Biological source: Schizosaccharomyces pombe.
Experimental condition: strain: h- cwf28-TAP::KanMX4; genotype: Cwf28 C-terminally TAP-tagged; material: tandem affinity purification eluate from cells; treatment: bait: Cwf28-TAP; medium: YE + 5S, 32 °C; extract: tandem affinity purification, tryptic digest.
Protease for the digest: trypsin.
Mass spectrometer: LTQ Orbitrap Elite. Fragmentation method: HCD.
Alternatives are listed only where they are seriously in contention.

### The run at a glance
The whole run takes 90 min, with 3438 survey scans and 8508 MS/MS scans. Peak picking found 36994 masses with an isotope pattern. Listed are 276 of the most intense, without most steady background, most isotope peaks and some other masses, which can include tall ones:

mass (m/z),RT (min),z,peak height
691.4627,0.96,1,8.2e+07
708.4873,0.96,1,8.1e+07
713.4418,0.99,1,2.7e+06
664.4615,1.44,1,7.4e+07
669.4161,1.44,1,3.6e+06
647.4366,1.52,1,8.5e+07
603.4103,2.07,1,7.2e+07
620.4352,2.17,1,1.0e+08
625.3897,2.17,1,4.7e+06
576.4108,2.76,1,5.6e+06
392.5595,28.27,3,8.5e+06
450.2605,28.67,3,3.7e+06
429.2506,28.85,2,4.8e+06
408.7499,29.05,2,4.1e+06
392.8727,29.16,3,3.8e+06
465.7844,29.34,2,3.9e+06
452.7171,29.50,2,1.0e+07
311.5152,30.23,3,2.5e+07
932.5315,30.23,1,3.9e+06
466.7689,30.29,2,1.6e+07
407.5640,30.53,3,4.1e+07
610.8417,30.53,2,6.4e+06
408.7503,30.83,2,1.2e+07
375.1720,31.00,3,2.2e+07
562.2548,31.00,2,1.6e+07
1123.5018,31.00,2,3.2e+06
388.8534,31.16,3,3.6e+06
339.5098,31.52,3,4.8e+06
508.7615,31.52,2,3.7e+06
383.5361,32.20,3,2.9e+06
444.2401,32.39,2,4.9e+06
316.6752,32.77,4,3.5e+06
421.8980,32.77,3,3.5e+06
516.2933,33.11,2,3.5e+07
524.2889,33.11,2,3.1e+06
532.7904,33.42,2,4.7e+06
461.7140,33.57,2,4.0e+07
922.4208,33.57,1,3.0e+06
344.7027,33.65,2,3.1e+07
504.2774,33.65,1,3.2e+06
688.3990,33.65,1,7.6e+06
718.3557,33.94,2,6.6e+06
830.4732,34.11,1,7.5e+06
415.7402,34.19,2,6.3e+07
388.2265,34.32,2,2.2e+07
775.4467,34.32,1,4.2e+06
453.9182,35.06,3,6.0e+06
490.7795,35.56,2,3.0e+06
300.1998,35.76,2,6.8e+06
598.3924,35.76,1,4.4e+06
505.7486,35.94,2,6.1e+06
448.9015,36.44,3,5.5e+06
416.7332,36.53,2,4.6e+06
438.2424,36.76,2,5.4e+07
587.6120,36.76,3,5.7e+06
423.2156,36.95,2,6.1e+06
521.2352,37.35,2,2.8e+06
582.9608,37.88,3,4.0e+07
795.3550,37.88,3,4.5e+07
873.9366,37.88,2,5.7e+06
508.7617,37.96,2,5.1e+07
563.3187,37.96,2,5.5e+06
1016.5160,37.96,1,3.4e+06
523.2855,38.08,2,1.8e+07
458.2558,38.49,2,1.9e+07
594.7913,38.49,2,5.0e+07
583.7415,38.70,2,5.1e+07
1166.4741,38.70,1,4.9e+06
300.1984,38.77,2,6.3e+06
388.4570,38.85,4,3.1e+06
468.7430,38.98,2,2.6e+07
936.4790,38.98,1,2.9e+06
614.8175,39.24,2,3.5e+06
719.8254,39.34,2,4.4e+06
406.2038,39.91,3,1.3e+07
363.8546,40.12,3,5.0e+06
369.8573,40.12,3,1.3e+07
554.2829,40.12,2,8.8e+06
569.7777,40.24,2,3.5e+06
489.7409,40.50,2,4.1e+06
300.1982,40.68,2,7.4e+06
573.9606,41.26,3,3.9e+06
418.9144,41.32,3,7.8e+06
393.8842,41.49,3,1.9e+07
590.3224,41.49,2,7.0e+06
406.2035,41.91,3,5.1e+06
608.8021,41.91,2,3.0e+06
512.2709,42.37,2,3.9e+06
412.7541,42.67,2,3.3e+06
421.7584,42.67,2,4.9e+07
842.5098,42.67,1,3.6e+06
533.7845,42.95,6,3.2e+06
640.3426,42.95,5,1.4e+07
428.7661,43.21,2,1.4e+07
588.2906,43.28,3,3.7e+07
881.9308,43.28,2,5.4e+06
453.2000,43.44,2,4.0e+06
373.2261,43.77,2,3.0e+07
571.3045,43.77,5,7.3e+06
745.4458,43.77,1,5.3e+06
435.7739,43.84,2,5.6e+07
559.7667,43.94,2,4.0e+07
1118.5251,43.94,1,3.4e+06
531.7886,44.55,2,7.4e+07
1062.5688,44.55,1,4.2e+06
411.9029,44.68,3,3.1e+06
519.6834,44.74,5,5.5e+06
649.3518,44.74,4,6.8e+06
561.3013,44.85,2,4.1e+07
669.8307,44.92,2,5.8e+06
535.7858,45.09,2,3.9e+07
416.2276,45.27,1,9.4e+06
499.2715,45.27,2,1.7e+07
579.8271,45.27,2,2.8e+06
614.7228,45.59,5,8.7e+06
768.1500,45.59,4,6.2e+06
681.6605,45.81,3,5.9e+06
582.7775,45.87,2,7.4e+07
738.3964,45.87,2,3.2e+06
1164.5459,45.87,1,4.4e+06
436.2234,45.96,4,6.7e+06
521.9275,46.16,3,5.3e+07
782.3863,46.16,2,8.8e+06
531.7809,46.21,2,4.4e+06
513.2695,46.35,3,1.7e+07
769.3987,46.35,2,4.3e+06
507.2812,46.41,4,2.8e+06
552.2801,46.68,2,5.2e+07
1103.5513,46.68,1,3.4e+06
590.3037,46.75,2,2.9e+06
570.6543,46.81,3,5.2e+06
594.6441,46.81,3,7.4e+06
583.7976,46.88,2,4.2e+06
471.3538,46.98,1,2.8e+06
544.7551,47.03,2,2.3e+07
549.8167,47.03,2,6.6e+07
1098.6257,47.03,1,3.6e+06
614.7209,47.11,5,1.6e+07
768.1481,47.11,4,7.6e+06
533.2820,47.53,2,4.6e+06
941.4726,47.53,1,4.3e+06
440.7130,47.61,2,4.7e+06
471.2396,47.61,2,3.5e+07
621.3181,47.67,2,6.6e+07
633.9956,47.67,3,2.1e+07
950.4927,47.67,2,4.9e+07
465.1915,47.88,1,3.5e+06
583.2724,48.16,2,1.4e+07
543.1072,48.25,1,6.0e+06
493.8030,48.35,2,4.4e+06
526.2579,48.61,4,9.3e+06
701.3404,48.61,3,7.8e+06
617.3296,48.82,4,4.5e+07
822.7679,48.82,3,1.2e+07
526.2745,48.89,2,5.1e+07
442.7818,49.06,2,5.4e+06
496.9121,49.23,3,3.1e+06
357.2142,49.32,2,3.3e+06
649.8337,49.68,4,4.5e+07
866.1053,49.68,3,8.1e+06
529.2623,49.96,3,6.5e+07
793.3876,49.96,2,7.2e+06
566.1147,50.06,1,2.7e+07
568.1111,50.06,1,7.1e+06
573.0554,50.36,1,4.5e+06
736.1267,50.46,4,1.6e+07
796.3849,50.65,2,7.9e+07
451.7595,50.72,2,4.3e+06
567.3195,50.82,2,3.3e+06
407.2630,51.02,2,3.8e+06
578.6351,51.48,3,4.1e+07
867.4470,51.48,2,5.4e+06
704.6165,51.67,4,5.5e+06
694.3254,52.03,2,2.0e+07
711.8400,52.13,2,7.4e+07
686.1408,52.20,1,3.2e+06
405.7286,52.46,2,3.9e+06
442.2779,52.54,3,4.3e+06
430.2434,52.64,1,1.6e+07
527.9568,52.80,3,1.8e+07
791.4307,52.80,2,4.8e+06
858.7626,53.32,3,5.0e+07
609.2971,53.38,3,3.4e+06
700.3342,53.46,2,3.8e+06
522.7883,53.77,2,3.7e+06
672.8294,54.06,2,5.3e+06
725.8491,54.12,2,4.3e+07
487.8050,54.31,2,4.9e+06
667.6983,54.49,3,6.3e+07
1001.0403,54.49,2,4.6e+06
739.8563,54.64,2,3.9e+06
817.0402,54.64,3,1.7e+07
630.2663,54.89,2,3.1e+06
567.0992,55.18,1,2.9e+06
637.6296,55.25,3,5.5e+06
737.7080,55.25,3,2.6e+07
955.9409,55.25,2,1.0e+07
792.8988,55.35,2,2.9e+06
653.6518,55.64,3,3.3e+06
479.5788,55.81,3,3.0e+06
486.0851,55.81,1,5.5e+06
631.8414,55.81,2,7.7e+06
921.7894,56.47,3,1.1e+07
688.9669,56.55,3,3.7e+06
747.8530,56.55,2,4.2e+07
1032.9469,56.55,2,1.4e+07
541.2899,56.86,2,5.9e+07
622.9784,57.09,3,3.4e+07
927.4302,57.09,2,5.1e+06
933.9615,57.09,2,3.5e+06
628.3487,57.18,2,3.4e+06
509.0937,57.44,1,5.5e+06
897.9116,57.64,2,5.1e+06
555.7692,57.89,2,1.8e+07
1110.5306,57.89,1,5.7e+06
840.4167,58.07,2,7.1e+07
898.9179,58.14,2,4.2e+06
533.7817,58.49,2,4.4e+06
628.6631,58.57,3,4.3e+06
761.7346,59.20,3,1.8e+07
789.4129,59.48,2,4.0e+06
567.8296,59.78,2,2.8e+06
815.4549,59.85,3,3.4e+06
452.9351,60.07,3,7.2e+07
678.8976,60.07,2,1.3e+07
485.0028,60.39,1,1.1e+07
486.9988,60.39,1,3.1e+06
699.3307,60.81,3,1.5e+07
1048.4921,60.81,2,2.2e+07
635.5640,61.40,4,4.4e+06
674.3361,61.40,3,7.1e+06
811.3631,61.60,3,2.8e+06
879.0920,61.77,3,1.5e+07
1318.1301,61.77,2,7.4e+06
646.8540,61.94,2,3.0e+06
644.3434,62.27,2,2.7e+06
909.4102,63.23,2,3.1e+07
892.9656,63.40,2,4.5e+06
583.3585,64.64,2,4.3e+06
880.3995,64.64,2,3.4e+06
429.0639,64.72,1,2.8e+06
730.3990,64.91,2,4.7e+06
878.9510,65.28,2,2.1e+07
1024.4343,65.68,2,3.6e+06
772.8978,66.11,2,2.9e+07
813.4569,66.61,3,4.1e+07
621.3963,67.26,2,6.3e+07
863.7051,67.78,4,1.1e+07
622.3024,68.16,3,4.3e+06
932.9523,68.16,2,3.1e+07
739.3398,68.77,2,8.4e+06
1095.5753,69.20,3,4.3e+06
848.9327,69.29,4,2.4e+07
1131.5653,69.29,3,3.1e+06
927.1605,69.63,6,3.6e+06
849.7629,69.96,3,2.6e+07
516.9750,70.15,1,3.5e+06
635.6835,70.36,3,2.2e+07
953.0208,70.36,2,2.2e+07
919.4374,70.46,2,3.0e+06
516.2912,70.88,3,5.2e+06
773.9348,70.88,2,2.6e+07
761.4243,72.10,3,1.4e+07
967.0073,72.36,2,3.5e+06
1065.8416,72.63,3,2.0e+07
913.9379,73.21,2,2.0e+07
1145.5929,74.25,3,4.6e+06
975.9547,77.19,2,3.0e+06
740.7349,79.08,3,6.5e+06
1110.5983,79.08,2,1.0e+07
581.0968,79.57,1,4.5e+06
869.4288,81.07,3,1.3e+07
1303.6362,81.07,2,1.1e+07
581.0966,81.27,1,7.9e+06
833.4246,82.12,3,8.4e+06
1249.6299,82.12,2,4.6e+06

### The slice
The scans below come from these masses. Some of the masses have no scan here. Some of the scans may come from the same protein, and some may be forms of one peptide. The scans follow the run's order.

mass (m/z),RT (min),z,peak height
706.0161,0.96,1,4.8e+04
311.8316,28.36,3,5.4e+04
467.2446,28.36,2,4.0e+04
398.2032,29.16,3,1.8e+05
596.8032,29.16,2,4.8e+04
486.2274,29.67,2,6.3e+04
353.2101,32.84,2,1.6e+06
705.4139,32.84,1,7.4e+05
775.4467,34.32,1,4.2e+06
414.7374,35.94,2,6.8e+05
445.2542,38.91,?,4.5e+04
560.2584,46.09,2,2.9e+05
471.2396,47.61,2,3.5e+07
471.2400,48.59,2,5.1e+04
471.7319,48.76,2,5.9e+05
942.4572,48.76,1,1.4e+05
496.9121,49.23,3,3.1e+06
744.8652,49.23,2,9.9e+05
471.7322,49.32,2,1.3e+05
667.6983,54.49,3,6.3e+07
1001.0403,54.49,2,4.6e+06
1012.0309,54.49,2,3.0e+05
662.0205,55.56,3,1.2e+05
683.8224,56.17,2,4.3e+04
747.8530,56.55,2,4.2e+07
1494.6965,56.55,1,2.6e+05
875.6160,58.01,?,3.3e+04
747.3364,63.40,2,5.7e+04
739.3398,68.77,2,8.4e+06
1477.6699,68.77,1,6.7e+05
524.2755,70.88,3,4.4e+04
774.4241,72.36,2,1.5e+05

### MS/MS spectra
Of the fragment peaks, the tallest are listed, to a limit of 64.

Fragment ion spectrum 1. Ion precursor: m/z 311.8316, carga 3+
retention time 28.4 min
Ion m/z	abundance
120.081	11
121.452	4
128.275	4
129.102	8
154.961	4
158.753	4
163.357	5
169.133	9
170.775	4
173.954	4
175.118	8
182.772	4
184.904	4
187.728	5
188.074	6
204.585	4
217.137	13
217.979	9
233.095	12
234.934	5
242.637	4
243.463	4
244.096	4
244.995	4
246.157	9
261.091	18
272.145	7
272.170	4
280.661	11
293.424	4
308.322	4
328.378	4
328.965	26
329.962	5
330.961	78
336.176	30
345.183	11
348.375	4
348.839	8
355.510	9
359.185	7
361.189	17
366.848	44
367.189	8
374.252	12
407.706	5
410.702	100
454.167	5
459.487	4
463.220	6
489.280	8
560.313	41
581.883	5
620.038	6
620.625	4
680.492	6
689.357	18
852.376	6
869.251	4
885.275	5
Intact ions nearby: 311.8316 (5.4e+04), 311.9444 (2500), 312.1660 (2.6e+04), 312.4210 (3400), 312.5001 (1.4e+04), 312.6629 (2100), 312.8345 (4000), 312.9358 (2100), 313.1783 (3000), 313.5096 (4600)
Likeliest peptide: IMEADKAR
How sure: very strong
From: Pre-mRNA-splicing factor ATP-dependent RNA helicase-like protein cdc28 (cdc28, Q10752)
Fragment annotation:
175.118,y1
246.157,y2
374.252,y3
489.280,y4
560.313,y5
280.661,y5^2
689.357,y6
345.183,y6^2
410.702,y7^2
272.145,y5-NH3^2
336.176,y6-H2O^2
217.137,a2

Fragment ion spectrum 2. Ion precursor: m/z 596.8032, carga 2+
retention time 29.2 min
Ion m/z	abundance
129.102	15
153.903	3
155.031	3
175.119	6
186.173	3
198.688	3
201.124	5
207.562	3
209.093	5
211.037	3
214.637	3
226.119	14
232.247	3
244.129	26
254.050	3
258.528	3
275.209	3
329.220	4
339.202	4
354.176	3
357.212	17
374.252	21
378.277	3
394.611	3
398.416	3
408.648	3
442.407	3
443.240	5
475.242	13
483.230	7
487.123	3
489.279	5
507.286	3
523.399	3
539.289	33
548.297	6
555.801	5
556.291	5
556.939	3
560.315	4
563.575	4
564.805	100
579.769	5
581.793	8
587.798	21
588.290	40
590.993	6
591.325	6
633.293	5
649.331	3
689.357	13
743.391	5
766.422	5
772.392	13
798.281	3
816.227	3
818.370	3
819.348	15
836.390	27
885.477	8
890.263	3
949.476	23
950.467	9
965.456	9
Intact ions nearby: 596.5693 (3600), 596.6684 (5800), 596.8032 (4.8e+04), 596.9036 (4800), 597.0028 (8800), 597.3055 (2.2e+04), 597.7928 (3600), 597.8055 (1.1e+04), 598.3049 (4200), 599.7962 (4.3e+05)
Compared with scan 1, this peptide measures about 259.12 Da heavier. Shared peaks include scan 1's y1, y3, y4, y5 and y6.
Likeliest peptide: DKIM[Oxidation]EADKAR
How sure: very strong
From: Pre-mRNA-splicing factor ATP-dependent RNA helicase-like protein cdc28 (cdc28, Q10752)
Fragment annotation:
175.119,y1
374.252,y3
489.279,y4
560.315,y5
689.357,y6
836.390,y7
949.476,y8
475.242,y8^2
539.289,y9^2
244.129,b2
357.212,b3
633.293,b5
819.348,b7
772.392,y7-CH4SO
885.477,y8-CH4SO
443.240,y8-CH4SO^2
226.119,b2-H2O
339.202,b3-H2O
329.220,a3
564.805,parent-CH4SO^2
587.798,parent-H2O^2
588.290,parent-NH3^2

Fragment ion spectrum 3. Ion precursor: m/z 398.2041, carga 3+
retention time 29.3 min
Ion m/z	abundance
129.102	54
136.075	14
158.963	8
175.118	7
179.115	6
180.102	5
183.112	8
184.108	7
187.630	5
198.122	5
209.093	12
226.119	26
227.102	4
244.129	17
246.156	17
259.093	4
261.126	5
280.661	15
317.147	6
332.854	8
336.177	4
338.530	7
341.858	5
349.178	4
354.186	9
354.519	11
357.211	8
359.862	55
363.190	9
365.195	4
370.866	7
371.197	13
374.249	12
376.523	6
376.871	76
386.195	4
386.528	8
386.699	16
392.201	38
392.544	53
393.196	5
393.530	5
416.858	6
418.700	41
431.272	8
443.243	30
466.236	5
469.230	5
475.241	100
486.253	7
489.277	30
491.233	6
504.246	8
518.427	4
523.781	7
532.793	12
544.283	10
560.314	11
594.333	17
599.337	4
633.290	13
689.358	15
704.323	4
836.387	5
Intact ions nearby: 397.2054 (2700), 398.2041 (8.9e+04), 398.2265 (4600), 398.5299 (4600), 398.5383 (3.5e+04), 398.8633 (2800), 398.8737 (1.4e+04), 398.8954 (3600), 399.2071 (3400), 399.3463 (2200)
Same neutral mass as scan 2, at another charge and at about the same time. The peaks in common include scan 2's b5, y1, y3, y4, y5, y6, y7 and y8^2.
Likeliest peptide: DKIM[Oxidation]EADKAR
How sure: very strong
From: Pre-mRNA-splicing factor ATP-dependent RNA helicase-like protein cdc28 (cdc28, Q10752)
Fragment annotation:
175.118,y1
246.156,y2
374.249,y3
187.630,y3^2
489.277,y4
560.314,y5
280.661,y5^2
689.358,y6
836.387,y7
418.700,y7^2
475.241,y8^2
359.862,y9^3
244.129,b2
357.211,b3
504.246,b4
633.290,b5
317.147,b5^2
704.323,b6
179.115,y3-NH3^2
336.177,y6-H2O^2
386.699,y7-CH4SO^2
443.243,y8-CH4SO^2
466.236,y8-H2O^2
226.119,b2-H2O
227.102,b2-NH3
376.871,parent-CH4SO^3
392.201,parent-H2O^3
261.126,IM[Oxidation] internal

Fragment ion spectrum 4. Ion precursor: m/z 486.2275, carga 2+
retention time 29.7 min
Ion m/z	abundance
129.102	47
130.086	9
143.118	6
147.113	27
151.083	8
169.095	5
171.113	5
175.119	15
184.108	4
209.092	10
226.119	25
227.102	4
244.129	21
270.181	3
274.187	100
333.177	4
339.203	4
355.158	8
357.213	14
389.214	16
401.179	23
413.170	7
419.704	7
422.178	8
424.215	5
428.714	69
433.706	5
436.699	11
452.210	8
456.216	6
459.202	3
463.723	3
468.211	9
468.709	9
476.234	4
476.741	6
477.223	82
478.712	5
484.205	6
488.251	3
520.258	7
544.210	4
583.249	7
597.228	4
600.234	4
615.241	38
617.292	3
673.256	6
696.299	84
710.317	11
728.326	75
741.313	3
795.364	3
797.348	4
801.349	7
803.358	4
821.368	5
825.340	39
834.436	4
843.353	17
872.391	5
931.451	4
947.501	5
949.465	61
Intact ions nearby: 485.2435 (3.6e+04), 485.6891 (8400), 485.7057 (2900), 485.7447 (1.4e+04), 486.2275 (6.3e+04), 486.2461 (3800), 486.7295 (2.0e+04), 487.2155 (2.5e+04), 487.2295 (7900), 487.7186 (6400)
Against scan 3, this peptide measures about 221.15 Da lighter. The peaks in common include scan 3's b2 and b3. Shifted by that mass: that scan's y7 to 615.241 (y5 here).
Likeliest peptide: DKIMEADK plus a sodium ion in place of a proton (+21.982 Da), site not determined
How sure: strong
From: Pre-mRNA-splicing factor ATP-dependent RNA helicase-like protein cdc28 (cdc28, Q10752)
Fragment annotation:
147.113,y1
333.177,y3
484.205,y4
615.241,y5
728.326,y6
428.714,y7^2
244.129,b2
357.213,b3
488.251,b4
710.317,b6
825.340,b7
413.170,b7^2
129.102,y1-H2O
130.086,y1-NH3
597.228,y5-H2O
419.704,y7-H2O^2
226.119,b2-H2O
227.102,b2-NH3
339.203,b3-H2O
797.348,a7
477.223,parent-H2O^2

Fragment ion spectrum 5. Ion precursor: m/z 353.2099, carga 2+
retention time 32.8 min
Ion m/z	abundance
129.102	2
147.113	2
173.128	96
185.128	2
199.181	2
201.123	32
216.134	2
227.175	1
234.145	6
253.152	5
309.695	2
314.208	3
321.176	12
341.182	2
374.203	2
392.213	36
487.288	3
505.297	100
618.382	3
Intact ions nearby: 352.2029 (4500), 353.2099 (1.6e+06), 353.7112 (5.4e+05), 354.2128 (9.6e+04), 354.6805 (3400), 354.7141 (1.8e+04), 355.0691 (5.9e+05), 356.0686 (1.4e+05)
Likeliest peptide: SLIASSK
How sure: very strong
From: Pre-mRNA-splicing factor ATP-dependent RNA helicase-like protein cdc28 (cdc28, Q10752)
Fragment annotation:
147.113,y1
234.145,y2
321.176,y3
392.213,y4
505.297,y5
253.152,y5^2
618.382,y6
309.695,y6^2
201.123,b2
314.208,b3
129.102,y1-H2O
216.134,y2-H2O
374.203,y4-H2O
487.288,y5-H2O
173.128,a2
185.128,IA internal
199.181,LI-CO internal
227.175,LI internal

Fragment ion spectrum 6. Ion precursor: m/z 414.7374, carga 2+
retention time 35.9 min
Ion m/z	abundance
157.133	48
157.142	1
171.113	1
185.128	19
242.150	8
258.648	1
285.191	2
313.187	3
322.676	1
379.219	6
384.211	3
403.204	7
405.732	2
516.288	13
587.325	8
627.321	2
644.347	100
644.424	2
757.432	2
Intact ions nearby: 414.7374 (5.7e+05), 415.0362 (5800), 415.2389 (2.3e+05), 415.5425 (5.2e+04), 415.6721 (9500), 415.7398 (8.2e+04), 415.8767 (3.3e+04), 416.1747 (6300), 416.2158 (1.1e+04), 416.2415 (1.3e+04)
Likeliest peptide: ALGALNNR
How sure: very strong
From: Pre-mRNA-splicing factor ATP-dependent RNA helicase-like protein cdc28 (cdc28, Q10752)
Fragment annotation:
403.204,y3
516.288,y4
258.648,y4^2
587.325,y5
644.347,y6
322.676,y6^2
757.432,y7
379.219,y7^2
185.128,b2
242.150,b3
313.187,b4
627.321,y6-NH3
157.133,a2
285.191,a4
405.732,parent-H2O^2
171.113,LG internal

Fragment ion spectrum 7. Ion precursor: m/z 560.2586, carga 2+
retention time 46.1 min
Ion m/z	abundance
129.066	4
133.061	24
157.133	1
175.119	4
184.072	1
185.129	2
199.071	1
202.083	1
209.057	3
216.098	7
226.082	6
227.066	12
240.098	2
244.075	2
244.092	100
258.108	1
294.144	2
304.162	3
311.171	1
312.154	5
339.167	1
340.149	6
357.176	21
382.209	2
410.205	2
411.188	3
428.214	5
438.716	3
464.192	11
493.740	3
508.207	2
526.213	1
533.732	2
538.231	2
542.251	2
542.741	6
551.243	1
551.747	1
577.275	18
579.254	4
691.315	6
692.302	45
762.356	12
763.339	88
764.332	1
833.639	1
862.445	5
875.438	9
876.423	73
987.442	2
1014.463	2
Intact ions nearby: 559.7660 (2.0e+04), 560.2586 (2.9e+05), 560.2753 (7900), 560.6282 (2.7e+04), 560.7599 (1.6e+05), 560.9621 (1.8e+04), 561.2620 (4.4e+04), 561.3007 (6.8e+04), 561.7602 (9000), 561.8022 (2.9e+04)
Likeliest peptide: DQLAN[Deamidated]LC[Carbamidomethyl]ER
How sure: very strong
From: Pre-mRNA-splicing factor ATP-dependent RNA helicase-like protein cdc28 (cdc28, Q10752)
Fragment annotation:
175.119,y1
304.162,y2
464.192,y3
577.275,y4
692.302,y5
763.339,y6
876.423,y7
438.716,y7^2
244.092,b2
357.176,b3
428.214,b4
493.740,y8-H2O^2
226.082,b2-H2O
227.066,b2-NH3
339.167,b3-H2O
340.149,b3-NH3
410.205,b4-H2O
411.188,b4-NH3
526.213,b5-NH3
216.098,a2
551.747,parent-NH3^2
157.133,LA-CO internal
185.129,LA internal

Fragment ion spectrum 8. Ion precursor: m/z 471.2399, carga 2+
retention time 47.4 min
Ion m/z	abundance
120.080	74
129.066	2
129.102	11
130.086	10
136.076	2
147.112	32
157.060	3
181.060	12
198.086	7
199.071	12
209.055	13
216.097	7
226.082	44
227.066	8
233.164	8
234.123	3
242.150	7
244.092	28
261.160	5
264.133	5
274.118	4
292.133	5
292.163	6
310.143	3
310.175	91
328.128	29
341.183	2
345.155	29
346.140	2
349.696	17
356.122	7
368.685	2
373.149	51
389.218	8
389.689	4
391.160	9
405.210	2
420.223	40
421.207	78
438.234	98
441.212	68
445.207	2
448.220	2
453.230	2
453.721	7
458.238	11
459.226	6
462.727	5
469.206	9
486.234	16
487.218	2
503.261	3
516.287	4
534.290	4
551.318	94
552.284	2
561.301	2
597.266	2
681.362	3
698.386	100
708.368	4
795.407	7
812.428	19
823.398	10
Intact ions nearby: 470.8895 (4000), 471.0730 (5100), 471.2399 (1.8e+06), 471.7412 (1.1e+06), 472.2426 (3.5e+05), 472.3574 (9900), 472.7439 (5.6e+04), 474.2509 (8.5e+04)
Likeliest peptide: ENFLQYK
How sure: very strong
From: Pre-mRNA-splicing factor ATP-dependent RNA helicase-like protein cdc28 (cdc28, Q10752)
Fragment annotation:
147.112,y1
310.175,y2
438.234,y3
551.318,y4
698.386,y5
349.696,y5^2
812.428,y6
244.092,b2
391.160,b3
129.102,y1-H2O
130.086,y1-NH3
292.163,y2-H2O
420.223,y3-H2O
421.207,y3-NH3
534.290,y4-NH3
681.362,y5-NH3
341.183,y5-NH3^2
795.407,y6-NH3
226.082,b2-H2O
227.066,b2-NH3
373.149,b3-H2O
486.234,b4-H2O
487.218,b4-NH3
216.097,a2
462.727,parent-NH3^2
233.164,FL-CO internal
242.150,LQ internal
261.160,FL internal
389.218,FLQ internal
405.210,LQY internal
503.261,NFLQ internal
552.284,FLQY internal
120.080,immonium F
136.076,immonium Y

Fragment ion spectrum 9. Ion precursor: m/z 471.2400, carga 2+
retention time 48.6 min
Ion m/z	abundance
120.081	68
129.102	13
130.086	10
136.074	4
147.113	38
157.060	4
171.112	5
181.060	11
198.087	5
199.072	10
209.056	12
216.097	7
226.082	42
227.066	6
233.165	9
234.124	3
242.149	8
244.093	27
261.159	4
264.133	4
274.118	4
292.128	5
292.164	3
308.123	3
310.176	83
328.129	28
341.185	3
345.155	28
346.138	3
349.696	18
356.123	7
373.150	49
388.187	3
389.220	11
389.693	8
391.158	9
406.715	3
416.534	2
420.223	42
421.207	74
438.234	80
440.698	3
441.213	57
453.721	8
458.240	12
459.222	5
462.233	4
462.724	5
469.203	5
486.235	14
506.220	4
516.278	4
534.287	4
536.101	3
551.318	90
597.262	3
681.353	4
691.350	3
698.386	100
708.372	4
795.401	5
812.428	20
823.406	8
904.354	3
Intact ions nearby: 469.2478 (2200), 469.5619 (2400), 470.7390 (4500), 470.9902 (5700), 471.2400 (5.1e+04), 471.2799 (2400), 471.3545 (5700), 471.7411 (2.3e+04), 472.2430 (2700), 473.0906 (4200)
Same precursor as scan 8. Recurring here: scan 8's b3, y1, y2, y3, y4, y5, y5^2 and y6.
Likeliest peptide: ENFLQYK
How sure: very strong
From: Pre-mRNA-splicing factor ATP-dependent RNA helicase-like protein cdc28 (cdc28, Q10752)
Fragment annotation:
147.113,y1
310.176,y2
438.234,y3
551.318,y4
698.386,y5
349.696,y5^2
812.428,y6
406.715,y6^2
244.093,b2
391.158,b3
129.102,y1-H2O
130.086,y1-NH3
292.164,y2-H2O
420.223,y3-H2O
421.207,y3-NH3
534.287,y4-NH3
681.353,y5-NH3
341.185,y5-NH3^2
795.401,y6-NH3
226.082,b2-H2O
227.066,b2-NH3
373.150,b3-H2O
486.235,b4-H2O
216.097,a2
462.233,parent-H2O^2
462.724,parent-NH3^2
233.165,FL-CO internal
242.149,LQ internal
261.159,FL internal
264.133,QY-CO internal
292.128,QY internal
389.220,FLQ internal
120.081,immonium F
136.074,immonium Y

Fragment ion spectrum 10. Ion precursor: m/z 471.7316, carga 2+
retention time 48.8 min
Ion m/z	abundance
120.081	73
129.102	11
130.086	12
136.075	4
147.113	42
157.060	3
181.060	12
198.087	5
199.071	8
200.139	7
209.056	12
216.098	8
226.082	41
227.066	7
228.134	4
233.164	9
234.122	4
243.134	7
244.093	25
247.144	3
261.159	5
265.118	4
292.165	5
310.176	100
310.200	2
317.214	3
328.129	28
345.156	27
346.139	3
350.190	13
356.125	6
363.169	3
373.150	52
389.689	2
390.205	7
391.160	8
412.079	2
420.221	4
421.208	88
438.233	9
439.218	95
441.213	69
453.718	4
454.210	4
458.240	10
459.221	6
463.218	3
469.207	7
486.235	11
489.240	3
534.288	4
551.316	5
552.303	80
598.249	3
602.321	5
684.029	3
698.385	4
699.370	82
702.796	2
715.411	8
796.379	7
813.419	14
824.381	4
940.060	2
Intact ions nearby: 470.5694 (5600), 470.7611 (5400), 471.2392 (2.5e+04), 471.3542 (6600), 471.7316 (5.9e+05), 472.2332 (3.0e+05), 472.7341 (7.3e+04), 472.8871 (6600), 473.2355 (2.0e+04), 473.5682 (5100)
Relative to scan 9, the neutral mass is about 0.98 Da heavier. Shared peaks include scan 9's b2, b3, y1 and y2. Shifted by that mass, divided by the ion's charge: that scan's y3 to 439.218, y4 to 552.303, y5 to 699.370, y5^2 to 350.190, y6 to 813.419.
Likeliest peptide: ENFLQ[Deamidated]YK
How sure: very strong
From: Pre-mRNA-splicing factor ATP-dependent RNA helicase-like protein cdc28 (cdc28, Q10752)
Fragment annotation:
147.113,y1
310.176,y2
439.218,y3
552.303,y4
699.370,y5
350.190,y5^2
813.419,y6
244.093,b2
391.160,b3
129.102,y1-H2O
130.086,y1-NH3
292.165,y2-H2O
421.208,y3-H2O
534.288,y4-H2O
796.379,y6-NH3
226.082,b2-H2O
227.066,b2-NH3
373.150,b3-H2O
486.235,b4-H2O
216.098,a2
363.169,a3
463.218,parent-NH3^2
233.164,FL-CO internal
243.134,LQ[Deamidated] internal
261.159,FL internal
390.205,FLQ[Deamidated] internal
120.081,immonium F
136.075,immonium Y

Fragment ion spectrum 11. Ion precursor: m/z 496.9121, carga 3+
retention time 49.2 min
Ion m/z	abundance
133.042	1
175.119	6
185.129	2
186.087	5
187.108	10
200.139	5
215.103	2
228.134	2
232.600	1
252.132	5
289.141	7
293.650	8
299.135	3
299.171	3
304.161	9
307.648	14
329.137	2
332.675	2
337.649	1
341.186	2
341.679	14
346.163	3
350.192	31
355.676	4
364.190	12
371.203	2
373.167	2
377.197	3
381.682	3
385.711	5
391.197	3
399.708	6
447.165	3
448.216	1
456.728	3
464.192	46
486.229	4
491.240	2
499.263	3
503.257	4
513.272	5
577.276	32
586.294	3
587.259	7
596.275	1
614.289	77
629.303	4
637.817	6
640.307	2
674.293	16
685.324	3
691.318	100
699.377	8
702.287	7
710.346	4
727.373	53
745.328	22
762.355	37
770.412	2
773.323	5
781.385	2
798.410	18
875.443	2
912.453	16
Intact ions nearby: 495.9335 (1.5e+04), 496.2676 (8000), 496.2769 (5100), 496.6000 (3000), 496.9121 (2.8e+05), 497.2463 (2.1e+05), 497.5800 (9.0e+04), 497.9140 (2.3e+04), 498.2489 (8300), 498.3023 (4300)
Against scan 7, this peptide measures about 369.21 Da heavier. Shared peaks include scan 7's y1, y2, y3 and y4.
Likeliest peptide: DVRDQLANLC[Carbamidomethyl]ER
How sure: very strong
From: Pre-mRNA-splicing factor ATP-dependent RNA helicase-like protein cdc28 (cdc28, Q10752)
Fragment annotation:
175.119,y1
304.161,y2
464.192,y3
232.600,y3^2
577.276,y4
289.141,y4^2
691.318,y5
346.163,y5^2
762.355,y6
381.682,y6^2
875.443,y7
637.817,y10^2
215.103,b2
371.203,b3
486.229,b4
614.289,b5
307.648,b5^2
727.373,b6
364.190,b6^2
798.410,b7
399.708,b7^2
912.453,b8
456.728,b8^2
513.272,b9^2
447.165,y3-NH3
674.293,y5-NH3
337.649,y5-NH3^2
745.328,y6-NH3
373.167,y6-NH3^2
629.303,y10-NH3^2
596.275,b5-H2O
299.135,b5-NH3^2
710.346,b6-NH3
355.676,b6-NH3^2
781.385,b7-NH3
391.197,b7-NH3^2
448.216,b8-NH3^2
187.108,a2
586.294,a5
699.377,a6
770.412,a7
491.240,parent-NH3^3
185.129,LA internal
186.087,AN internal
200.139,NL-CO internal
228.134,NL internal
299.171,LAN internal
499.263,VRDQ internal
133.042,immonium C(cam)

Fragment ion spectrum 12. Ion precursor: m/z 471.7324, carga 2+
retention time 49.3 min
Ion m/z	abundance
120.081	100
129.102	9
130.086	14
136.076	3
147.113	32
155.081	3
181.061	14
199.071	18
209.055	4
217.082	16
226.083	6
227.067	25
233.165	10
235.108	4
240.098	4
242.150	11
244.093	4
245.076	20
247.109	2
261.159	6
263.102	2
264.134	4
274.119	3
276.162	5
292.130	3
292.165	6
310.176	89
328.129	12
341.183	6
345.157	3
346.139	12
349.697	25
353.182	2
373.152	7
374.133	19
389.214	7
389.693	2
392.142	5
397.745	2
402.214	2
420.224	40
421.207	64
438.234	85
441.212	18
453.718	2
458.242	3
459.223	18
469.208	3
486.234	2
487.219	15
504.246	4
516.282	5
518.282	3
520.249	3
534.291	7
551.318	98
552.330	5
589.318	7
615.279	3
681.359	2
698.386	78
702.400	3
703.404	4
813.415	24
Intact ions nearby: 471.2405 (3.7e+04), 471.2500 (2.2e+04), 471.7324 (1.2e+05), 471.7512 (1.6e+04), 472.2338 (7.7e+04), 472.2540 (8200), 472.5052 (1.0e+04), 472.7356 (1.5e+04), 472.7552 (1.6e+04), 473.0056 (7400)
Same precursor as scan 10 and at about the same time. A modification may sit on another residue here, which would move the fragments between the two sites. Shared peaks include scan 10's y1, y2 and y6.
Likeliest peptide: EN[Deamidated]FLQYK
How sure: very strong
From: Pre-mRNA-splicing factor ATP-dependent RNA helicase-like protein cdc28 (cdc28, Q10752)
Fragment annotation:
147.113,y1
310.176,y2
438.234,y3
551.318,y4
276.162,y4^2
698.386,y5
349.697,y5^2
813.415,y6
245.076,b2
392.142,b3
129.102,y1-H2O
130.086,y1-NH3
292.165,y2-H2O
420.224,y3-H2O
421.207,y3-NH3
534.291,y4-NH3
681.359,y5-NH3
341.183,y5-NH3^2
227.067,b2-H2O
374.133,b3-H2O
487.219,b4-H2O
615.279,b5-H2O
217.082,a2
233.165,FL-CO internal
235.108,N[Deamidated]F-CO internal
242.150,LQ internal
261.159,FL internal
263.102,N[Deamidated]F internal
264.134,QY-CO internal
292.130,QY internal
504.246,N[Deamidated]FLQ internal
120.081,immonium F
136.076,immonium Y

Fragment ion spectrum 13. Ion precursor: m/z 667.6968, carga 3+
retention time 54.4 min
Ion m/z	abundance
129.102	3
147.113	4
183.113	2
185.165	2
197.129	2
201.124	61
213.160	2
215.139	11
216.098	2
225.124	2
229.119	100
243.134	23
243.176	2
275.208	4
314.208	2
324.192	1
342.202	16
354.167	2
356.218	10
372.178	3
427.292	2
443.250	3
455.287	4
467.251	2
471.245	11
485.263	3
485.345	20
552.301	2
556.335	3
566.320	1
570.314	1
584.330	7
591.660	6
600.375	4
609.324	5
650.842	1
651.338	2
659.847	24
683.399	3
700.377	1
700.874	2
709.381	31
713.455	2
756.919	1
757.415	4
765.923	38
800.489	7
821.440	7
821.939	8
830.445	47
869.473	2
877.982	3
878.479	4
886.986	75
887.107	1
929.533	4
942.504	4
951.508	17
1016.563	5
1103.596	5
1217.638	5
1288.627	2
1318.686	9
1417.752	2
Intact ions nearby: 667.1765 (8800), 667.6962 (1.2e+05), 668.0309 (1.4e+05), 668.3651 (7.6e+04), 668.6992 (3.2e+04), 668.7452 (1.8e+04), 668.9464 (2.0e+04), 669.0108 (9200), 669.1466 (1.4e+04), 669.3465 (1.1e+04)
Likeliest peptide: VEIELVTNSSESLDPIKK
How sure: very strong
From: Pre-mRNA-splicing factor ATP-dependent RNA helicase-like protein cdc28 (cdc28, Q10752)
Fragment annotation:
147.113,y1
275.208,y2
485.345,y4
243.176,y4^2
600.375,y5
713.455,y6
800.489,y7
929.533,y8
1016.563,y9
1103.596,y10
552.301,y10^2
1217.638,y11
609.324,y11^2
1318.686,y12
659.847,y12^2
1417.752,y13
709.381,y13^2
765.923,y14^2
830.445,y15^2
886.986,y16^2
591.660,y16^3
951.508,y17^2
229.119,b2
342.202,b3
471.245,b4
584.330,b5
683.399,b6
1288.627,b12
129.102,y1-H2O
650.842,y12-H2O^2
651.338,y12-NH3^2
700.377,y13-H2O^2
700.874,y13-NH3^2
756.919,y14-H2O^2
757.415,y14-NH3^2
821.440,y15-H2O^2
821.939,y15-NH3^2
877.982,y16-H2O^2
878.479,y16-NH3^2
942.504,y17-H2O^2
324.192,b3-H2O
566.320,b5-H2O
201.124,a2
314.208,a3
443.250,a4
556.335,a5
185.165,LV-CO internal
213.160,LV internal
215.139,EI-CO internal
216.098,TN internal
225.124,EI-H2O internal
243.134,EI internal
354.167,EIE-H2O internal
356.218,IEL internal
372.178,EIE internal
455.287,IELV internal
485.263,EIEL internal

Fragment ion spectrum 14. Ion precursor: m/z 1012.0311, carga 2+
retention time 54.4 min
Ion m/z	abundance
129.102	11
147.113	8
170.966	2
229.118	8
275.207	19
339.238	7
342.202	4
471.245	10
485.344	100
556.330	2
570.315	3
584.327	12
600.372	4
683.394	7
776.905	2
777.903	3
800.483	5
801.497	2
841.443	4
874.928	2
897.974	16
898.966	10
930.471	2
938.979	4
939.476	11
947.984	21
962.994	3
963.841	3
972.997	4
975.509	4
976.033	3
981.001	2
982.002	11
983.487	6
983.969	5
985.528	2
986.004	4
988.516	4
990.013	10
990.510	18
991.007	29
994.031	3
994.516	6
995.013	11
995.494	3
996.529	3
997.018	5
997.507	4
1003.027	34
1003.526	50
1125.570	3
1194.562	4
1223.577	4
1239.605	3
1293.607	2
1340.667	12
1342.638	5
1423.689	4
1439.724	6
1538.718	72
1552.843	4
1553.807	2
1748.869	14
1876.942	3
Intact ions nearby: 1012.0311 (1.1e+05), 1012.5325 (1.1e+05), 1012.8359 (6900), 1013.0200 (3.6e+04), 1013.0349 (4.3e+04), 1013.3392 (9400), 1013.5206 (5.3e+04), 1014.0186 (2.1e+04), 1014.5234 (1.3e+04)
Against scan 13, the neutral mass is about 21.98 Da heavier. The peaks in common include that scan's b4, b5, b6, y1, y2, y4, y5 and y7. Moved by the same mass, divided by the ion's charge: that scan's y10 to 1125.570, y11 to 1239.605, y12 to 1340.667, y13 to 1439.724, y14^2 to 776.905.
Likeliest peptide: VEIELVTNSSESLDPIKK with a sodium ion in place of a proton (+21.982 Da); the site is not settled
How sure: strong
From: Pre-mRNA-splicing factor ATP-dependent RNA helicase-like protein cdc28 (cdc28, Q10752)
Fragment annotation:
147.113,y1
275.207,y2
485.344,y4
600.372,y5
800.483,y7
1125.570,y10
1239.605,y11
1340.667,y12
1439.724,y13
776.905,y14^2
841.443,y15^2
897.974,y16^2
229.118,b2
342.202,b3
471.245,b4
584.327,b5
683.394,b6
985.528,b9
1223.577,b11
1423.689,b13
1538.718,b14
1748.869,b16
1876.942,b17
938.979,b17^2
129.102,y1-H2O
930.471,b17-NH3^2
556.330,a5
1003.027,parent-H2O^2
1003.526,parent-NH3^2
339.238,PIK internal

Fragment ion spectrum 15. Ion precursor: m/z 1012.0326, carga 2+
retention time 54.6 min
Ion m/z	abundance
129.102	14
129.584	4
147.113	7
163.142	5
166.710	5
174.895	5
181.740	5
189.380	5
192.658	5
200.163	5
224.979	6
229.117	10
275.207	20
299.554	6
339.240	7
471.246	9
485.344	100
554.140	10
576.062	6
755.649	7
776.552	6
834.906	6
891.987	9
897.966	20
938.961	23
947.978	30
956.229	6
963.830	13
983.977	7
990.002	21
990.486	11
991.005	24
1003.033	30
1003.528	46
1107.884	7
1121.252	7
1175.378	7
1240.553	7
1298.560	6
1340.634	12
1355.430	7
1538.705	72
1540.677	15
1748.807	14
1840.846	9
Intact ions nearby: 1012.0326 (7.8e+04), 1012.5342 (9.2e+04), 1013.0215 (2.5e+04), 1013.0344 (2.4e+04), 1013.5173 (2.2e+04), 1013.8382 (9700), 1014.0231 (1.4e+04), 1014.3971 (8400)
Likeliest peptide: VEIELVTNSSESLDPIKK with a sodium ion in place of a proton (+21.982 Da); the site is not settled
How sure: weak
From: Pre-mRNA-splicing factor ATP-dependent RNA helicase-like protein cdc28 (cdc28, Q10752), if the peptide is right
Fragment annotation:
147.113,y1
275.207,y2
485.344,y4
897.966,y16^2
229.117,b2
471.246,b4
1538.705,b14
938.961,b17^2
129.102,y1-H2O
1003.033,parent-H2O^2
1003.528,parent-NH3^2
339.240,PIK internal

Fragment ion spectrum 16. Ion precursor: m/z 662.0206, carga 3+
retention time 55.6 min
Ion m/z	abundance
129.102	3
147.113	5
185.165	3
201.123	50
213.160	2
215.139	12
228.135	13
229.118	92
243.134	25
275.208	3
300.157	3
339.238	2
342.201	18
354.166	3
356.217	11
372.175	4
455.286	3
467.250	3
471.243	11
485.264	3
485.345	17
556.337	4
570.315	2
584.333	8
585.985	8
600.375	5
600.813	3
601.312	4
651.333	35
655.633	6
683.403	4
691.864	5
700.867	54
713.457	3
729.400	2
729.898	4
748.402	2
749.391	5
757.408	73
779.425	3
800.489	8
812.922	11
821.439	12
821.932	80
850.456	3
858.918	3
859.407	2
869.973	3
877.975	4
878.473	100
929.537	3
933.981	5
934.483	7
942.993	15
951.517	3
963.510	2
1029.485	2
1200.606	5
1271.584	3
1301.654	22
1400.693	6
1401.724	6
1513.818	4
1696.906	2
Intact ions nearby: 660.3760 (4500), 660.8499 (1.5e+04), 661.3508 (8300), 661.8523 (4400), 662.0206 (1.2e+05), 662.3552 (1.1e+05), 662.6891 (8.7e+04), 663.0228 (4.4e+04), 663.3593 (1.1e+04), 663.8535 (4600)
Against scan 13, this peptide measures about 17.03 Da lighter. Shared peaks include that scan's b6, y1, y2, y4, y5, y6, y7 and y8. Moved by the same mass, divided by the ion's charge: scan 13's y11 to 1200.606, y11^2 to 600.813, y12 to 1301.654, y12^2 to 651.333, y13^2 to 700.867.
Likeliest peptide: VEIELVTN[Ammonia-loss]SSESLDPIKK
How sure: moderate
From: Pre-mRNA-splicing factor ATP-dependent RNA helicase-like protein cdc28 (cdc28, Q10752), if the peptide is right
Fragment annotation:
147.113,y1
275.208,y2
485.345,y4
600.375,y5
713.457,y6
800.489,y7
929.537,y8
1200.606,y11
600.813,y11^2
1301.654,y12
651.333,y12^2
700.867,y13^2
1513.818,y14
757.408,y14^2
821.932,y15^2
878.473,y16^2
585.985,y16^3
942.993,y17^2
229.118,b2
342.201,b3
471.243,b4
584.333,b5
683.403,b6
129.102,y1-H2O
691.864,y13-H2O^2
748.402,y14-H2O^2
812.922,y15-H2O^2
933.981,y17-H2O^2
934.483,y17-NH3^2
201.123,a2
556.337,a5
185.165,LV-CO internal
213.160,LV internal
215.139,EI-CO internal
243.134,EI internal
339.238,PIK internal
354.166,EIE-H2O internal
356.217,IEL internal
372.175,EIE internal
455.286,IELV internal
485.264,EIEL internal
601.312,y11^2 13C

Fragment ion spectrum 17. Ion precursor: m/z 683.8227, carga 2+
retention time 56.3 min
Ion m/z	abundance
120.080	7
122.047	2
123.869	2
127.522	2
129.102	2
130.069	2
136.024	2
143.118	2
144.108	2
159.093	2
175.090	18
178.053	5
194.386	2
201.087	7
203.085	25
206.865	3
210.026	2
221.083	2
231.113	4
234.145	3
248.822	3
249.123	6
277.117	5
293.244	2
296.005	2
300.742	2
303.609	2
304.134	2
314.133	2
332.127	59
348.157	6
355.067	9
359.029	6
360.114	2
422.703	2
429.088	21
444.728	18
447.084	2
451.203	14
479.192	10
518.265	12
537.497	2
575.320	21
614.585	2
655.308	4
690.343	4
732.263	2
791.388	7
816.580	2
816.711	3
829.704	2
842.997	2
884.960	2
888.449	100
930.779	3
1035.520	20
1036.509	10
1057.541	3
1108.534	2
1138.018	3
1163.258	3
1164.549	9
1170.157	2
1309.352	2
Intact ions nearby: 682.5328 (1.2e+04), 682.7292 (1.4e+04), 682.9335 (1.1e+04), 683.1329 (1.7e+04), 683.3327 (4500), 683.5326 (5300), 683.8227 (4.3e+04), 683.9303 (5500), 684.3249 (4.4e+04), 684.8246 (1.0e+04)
Likeliest peptide: MAEFPTDPMLSK
How sure: very strong
From: Pre-mRNA-splicing factor ATP-dependent RNA helicase-like protein cdc28 (cdc28, Q10752)
Fragment annotation:
234.145,y2
575.320,y5
690.343,y6
791.388,y7
888.449,y8
444.728,y8^2
1035.520,y9
518.265,y9^2
1164.549,y10
203.085,b2
332.127,b3
479.192,b4
129.102,y1-H2O
175.090,a2
304.134,a3
451.203,a4
201.087,AE internal
249.123,EF-CO internal
277.117,EF internal
314.133,PTD internal
348.157,AEF internal
655.308,PTDPML internal
120.080,immonium F

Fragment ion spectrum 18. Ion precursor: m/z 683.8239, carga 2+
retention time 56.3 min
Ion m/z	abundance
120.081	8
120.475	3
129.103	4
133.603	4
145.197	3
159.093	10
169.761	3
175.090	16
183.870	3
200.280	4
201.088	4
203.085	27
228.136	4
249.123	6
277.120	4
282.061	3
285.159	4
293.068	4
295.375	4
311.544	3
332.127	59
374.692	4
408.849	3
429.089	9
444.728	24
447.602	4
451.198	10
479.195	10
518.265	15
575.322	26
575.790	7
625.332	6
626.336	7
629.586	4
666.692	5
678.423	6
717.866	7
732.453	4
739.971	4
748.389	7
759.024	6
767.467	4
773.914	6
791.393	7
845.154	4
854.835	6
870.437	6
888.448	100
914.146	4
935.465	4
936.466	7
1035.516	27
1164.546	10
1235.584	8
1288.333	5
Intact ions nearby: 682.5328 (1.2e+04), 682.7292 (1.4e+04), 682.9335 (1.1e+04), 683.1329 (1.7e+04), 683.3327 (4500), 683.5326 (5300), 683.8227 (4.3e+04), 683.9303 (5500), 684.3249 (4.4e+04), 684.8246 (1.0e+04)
Same precursor as scan 17 and at about the same time. The peaks in common include that scan's b3, b4, y5, y7, y8, y8^2, y9 and y9^2.
Likeliest peptide: MAEFPTDPMLSK
How sure: very strong
From: Pre-mRNA-splicing factor ATP-dependent RNA helicase-like protein cdc28 (cdc28, Q10752)
Fragment annotation:
575.322,y5
791.393,y7
888.448,y8
444.728,y8^2
1035.516,y9
518.265,y9^2
203.085,b2
332.127,b3
479.195,b4
129.103,y1-H2O
870.437,y8-H2O
175.090,a2
451.198,a4
201.088,AE internal
249.123,EF-CO internal
277.120,EF internal
120.081,immonium F

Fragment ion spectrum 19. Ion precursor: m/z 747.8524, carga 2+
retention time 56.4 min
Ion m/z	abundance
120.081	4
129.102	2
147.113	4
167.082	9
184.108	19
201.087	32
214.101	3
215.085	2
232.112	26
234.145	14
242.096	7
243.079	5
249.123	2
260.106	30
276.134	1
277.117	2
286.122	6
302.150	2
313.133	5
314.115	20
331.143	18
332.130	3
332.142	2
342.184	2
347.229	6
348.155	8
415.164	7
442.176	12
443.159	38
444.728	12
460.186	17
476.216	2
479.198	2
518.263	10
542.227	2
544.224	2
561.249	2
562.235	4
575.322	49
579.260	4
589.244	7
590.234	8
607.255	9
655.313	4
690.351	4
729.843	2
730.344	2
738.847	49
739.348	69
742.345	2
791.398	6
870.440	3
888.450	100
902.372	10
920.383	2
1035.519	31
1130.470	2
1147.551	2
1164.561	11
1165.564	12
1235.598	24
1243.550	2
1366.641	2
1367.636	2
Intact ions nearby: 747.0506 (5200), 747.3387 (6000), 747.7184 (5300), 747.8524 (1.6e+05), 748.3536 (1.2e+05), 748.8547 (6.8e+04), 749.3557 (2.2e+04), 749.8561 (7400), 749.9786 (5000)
Compared with scan 18, this peptide measures about 128.06 Da heavier. Shared peaks include that scan's y5, y7, y8, y8^2, y9 and y9^2. Shifted by that mass: scan 18's b2 to 331.143 (b3 here), b3 to 460.186 (b4 here), b4 to 607.255 (b5 here).
Likeliest peptide: QMAEFPTDPMLSK
How sure: very strong
From: Pre-mRNA-splicing factor ATP-dependent RNA helicase-like protein cdc28 (cdc28, Q10752)
Fragment annotation:
147.113,y1
234.145,y2
347.229,y3
575.322,y5
690.351,y6
791.398,y7
888.450,y8
444.728,y8^2
1035.519,y9
518.263,y9^2
1164.561,y10
1235.598,y11
1366.641,y12
260.106,b2
331.143,b3
460.186,b4
607.255,b5
920.383,b8
129.102,y1-H2O
870.440,y8-H2O
242.096,b2-H2O
243.079,b2-NH3
313.133,b3-H2O
314.115,b3-NH3
442.176,b4-H2O
443.159,b4-NH3
589.244,b5-H2O
590.234,b5-NH3
902.372,b8-H2O
1130.470,b10-H2O
1243.550,b11-H2O
232.112,a2
579.260,a5
738.847,parent-H2O^2
201.087,AE internal
249.123,EF-CO internal
277.117,EF internal
332.130,MAE internal
342.184,PML internal
348.155,AEF internal
479.198,MAEF internal
542.227,PTDPM internal
655.313,PTDPML internal
120.081,immonium F
739.348,parent-H2O^2 13C
1165.564,y10 13C
1367.636,y12 13C

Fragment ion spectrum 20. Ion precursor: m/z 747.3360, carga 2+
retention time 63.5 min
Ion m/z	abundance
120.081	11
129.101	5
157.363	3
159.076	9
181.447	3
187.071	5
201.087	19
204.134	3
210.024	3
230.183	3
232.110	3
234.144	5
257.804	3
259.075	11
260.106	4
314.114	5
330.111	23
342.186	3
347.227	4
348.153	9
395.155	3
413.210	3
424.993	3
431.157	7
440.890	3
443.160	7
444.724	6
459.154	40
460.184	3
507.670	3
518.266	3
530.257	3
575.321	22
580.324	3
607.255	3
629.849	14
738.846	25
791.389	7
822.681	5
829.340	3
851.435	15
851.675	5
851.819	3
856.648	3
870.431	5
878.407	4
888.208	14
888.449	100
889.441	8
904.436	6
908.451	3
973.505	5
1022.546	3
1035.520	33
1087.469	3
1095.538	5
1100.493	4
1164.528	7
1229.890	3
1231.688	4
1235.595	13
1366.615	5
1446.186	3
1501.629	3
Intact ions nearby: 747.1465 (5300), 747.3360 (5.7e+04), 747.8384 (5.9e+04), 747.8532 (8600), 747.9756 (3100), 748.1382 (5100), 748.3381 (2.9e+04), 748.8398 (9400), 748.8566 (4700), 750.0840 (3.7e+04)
Relative to scan 19, this peptide measures about 1.03 Da lighter. Shared peaks include that scan's y3, y5, y7, y8, y8^2, y9, y9^2 and y11. Moved by the same mass: that scan's b2 to 259.075, b3 to 330.111, b4 to 459.154.
Likeliest peptide: [Gln->pyro-Glu]-QM[Oxidation]AEFPTDPMLSK
How sure: very strong
From: Pre-mRNA-splicing factor ATP-dependent RNA helicase-like protein cdc28 (cdc28, Q10752)
Fragment annotation:
234.144,y2
347.227,y3
575.321,y5
791.389,y7
888.449,y8
444.724,y8^2
1035.520,y9
518.266,y9^2
1235.595,y11
259.075,b2
330.111,b3
459.154,b4
129.101,y1-H2O
870.431,y8-H2O
395.155,b4-CH4SO
431.157,a4
201.087,AE internal
342.186,PML internal
348.153,AEF internal
120.081,immonium F

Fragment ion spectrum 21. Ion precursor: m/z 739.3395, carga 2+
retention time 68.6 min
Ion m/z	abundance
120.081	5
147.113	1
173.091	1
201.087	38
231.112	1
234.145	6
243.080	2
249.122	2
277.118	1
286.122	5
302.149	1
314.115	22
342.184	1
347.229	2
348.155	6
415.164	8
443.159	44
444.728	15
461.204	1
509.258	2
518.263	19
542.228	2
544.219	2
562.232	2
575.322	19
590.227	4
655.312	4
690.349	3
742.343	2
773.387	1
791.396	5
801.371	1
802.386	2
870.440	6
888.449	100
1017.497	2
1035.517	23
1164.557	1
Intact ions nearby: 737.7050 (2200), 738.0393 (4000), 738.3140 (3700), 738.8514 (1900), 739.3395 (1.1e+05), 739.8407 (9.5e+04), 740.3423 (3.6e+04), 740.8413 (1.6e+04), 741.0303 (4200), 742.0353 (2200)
Compared with scan 20, the neutral mass is about 15.99 Da lighter. The peaks in common include that scan's y2, y3, y5, y7, y8, y8^2, y9 and y9^2. Moved by the same mass: that scan's b2 to 243.080, b3 to 314.115, b4 to 443.159.
Likeliest peptide: [Gln->pyro-Glu]-QMAEFPTDPMLSK
How sure: very strong
From: Pre-mRNA-splicing factor ATP-dependent RNA helicase-like protein cdc28 (cdc28, Q10752)
Fragment annotation:
147.113,y1
234.145,y2
347.229,y3
575.322,y5
690.349,y6
791.396,y7
888.449,y8
444.728,y8^2
1035.517,y9
518.263,y9^2
1164.557,y10
243.080,b2
314.115,b3
443.159,b4
590.227,b5
773.387,y7-H2O
870.440,y8-H2O
509.258,y9-H2O^2
286.122,a3
415.164,a4
562.232,a5
173.091,AE-CO internal
201.087,AE internal
249.122,EF-CO internal
277.118,EF internal
342.184,PML internal
348.155,AEF internal
461.204,FPTD internal
542.228,PTDPM internal
655.312,PTDPML internal
120.081,immonium F

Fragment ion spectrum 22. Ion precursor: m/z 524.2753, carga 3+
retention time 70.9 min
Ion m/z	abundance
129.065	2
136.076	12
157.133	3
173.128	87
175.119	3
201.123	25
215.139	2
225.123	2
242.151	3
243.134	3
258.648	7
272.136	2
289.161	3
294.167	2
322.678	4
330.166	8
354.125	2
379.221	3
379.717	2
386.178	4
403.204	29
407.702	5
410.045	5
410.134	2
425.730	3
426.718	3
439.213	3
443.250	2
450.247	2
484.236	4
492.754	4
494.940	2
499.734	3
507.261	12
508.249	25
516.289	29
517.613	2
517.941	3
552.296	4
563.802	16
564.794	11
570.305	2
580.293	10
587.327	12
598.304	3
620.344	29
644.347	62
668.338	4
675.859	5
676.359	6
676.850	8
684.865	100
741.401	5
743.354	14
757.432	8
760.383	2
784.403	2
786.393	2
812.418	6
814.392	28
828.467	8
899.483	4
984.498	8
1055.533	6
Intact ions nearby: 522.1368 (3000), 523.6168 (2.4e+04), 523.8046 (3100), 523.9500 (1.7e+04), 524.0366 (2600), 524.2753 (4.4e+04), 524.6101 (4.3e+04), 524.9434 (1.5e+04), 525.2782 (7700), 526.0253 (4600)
Likeliest peptide: no confident match

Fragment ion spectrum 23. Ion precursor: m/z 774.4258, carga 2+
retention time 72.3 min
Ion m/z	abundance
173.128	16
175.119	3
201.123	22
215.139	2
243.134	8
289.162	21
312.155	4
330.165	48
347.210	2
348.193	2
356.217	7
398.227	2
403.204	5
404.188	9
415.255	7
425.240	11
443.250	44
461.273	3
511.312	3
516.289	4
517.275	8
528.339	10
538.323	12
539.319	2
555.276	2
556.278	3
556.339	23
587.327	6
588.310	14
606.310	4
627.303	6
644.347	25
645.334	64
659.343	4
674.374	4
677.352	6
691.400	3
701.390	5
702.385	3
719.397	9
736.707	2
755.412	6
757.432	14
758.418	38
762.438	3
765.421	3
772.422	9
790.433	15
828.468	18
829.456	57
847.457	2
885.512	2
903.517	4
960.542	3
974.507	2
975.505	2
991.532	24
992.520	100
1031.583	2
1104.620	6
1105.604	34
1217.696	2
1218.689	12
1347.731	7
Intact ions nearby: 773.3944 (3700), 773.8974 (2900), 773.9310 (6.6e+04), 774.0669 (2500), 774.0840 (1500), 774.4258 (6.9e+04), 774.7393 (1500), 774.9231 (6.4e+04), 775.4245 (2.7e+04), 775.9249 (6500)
Likeliest peptide: SLELLYALGALN[Deamidated]NR
How sure: strong
From: Pre-mRNA-splicing factor ATP-dependent RNA helicase-like protein cdc28 (cdc28, Q10752)
Fragment annotation:
175.119,y1
289.162,y2
404.188,y3
517.275,y4
588.310,y5
645.334,y6
758.418,y7
829.456,y8
992.520,y9
1105.604,y10
1218.689,y11
1347.731,y12
674.374,y12^2
201.123,b2
330.165,b3
443.250,b4
556.339,b5
719.397,b6
790.433,b7
903.517,b8
960.542,b9
1031.583,b10
975.505,y9-NH3
312.155,b3-H2O
425.240,b4-H2O
538.323,b5-H2O
701.390,b6-H2O
772.422,b7-H2O
885.512,b8-H2O
173.128,a2
415.255,a4
528.339,a5
691.400,a6
762.438,a7
765.421,parent-H2O^2
215.139,LE-CO internal
243.134,LE internal
348.193,LYA internal
356.217,LEL internal

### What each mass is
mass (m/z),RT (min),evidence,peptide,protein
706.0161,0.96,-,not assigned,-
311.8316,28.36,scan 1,IMEADKAR,cdc28
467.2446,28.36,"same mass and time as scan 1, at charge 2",IMEADKAR,cdc28
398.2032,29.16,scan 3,DKIM[Oxidation]EADKAR,cdc28
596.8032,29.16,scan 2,DKIM[Oxidation]EADKAR,cdc28
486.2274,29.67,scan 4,"DKIMEADK and a sodium ion in place of a proton (+21.982 Da), position not fixed by the fragments",cdc28
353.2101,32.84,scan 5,SLIASSK,cdc28
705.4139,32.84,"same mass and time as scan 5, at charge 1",SLIASSK,cdc28
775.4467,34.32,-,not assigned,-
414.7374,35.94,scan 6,ALGALNNR,cdc28
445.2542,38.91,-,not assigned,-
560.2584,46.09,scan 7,DQLAN[Deamidated]LC[Carbamidomethyl]ER,cdc28
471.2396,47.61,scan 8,ENFLQYK,cdc28
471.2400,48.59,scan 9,ENFLQYK,cdc28
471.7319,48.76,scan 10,ENFLQ[Deamidated]YK,cdc28
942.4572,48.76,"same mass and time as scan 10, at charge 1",ENFLQ[Deamidated]YK,cdc28
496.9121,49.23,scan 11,DVRDQLANLC[Carbamidomethyl]ER,cdc28
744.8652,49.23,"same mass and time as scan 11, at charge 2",DVRDQLANLC[Carbamidomethyl]ER,cdc28
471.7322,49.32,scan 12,EN[Deamidated]FLQYK,cdc28
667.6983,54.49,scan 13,VEIELVTNSSESLDPIKK,cdc28
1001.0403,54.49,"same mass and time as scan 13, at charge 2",VEIELVTNSSESLDPIKK,cdc28
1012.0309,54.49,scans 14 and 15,"VEIELVTNSSESLDPIKK and a sodium ion in place of a proton (+21.982 Da), position not fixed by the fragments",cdc28
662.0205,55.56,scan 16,VEIELVTN[Ammonia-loss]SSESLDPIKK (uncertain),"cdc28, if the peptide is right"
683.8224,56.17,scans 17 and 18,MAEFPTDPMLSK,cdc28
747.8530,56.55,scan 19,QMAEFPTDPMLSK,cdc28
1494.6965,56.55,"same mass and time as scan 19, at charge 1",QMAEFPTDPMLSK,cdc28
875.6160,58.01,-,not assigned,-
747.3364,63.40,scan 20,[Gln->pyro-Glu]-QM[Oxidation]AEFPTDPMLSK,cdc28
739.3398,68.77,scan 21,[Gln->pyro-Glu]-QMAEFPTDPMLSK,cdc28
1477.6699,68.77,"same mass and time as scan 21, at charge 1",[Gln->pyro-Glu]-QMAEFPTDPMLSK,cdc28
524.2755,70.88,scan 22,not assigned,-
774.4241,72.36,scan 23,SLELLYALGALN[Deamidated]NR,cdc28

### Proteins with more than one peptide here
- Scans 1, 2, 3, 4, 5, 6, 7, 8, 9, 10, 11, 12, 13, 14, 17, 18, 19, 20, 21 and 23: 12 peptides of Pre-mRNA-splicing factor ATP-dependent RNA helicase-like protein cdc28 (cdc28, Q10752). These scans cover residues 811-824, 833-852, 878-887, 919-925 and 932-961 of its 1055 residues. Scans 15 and 16 may belong here too.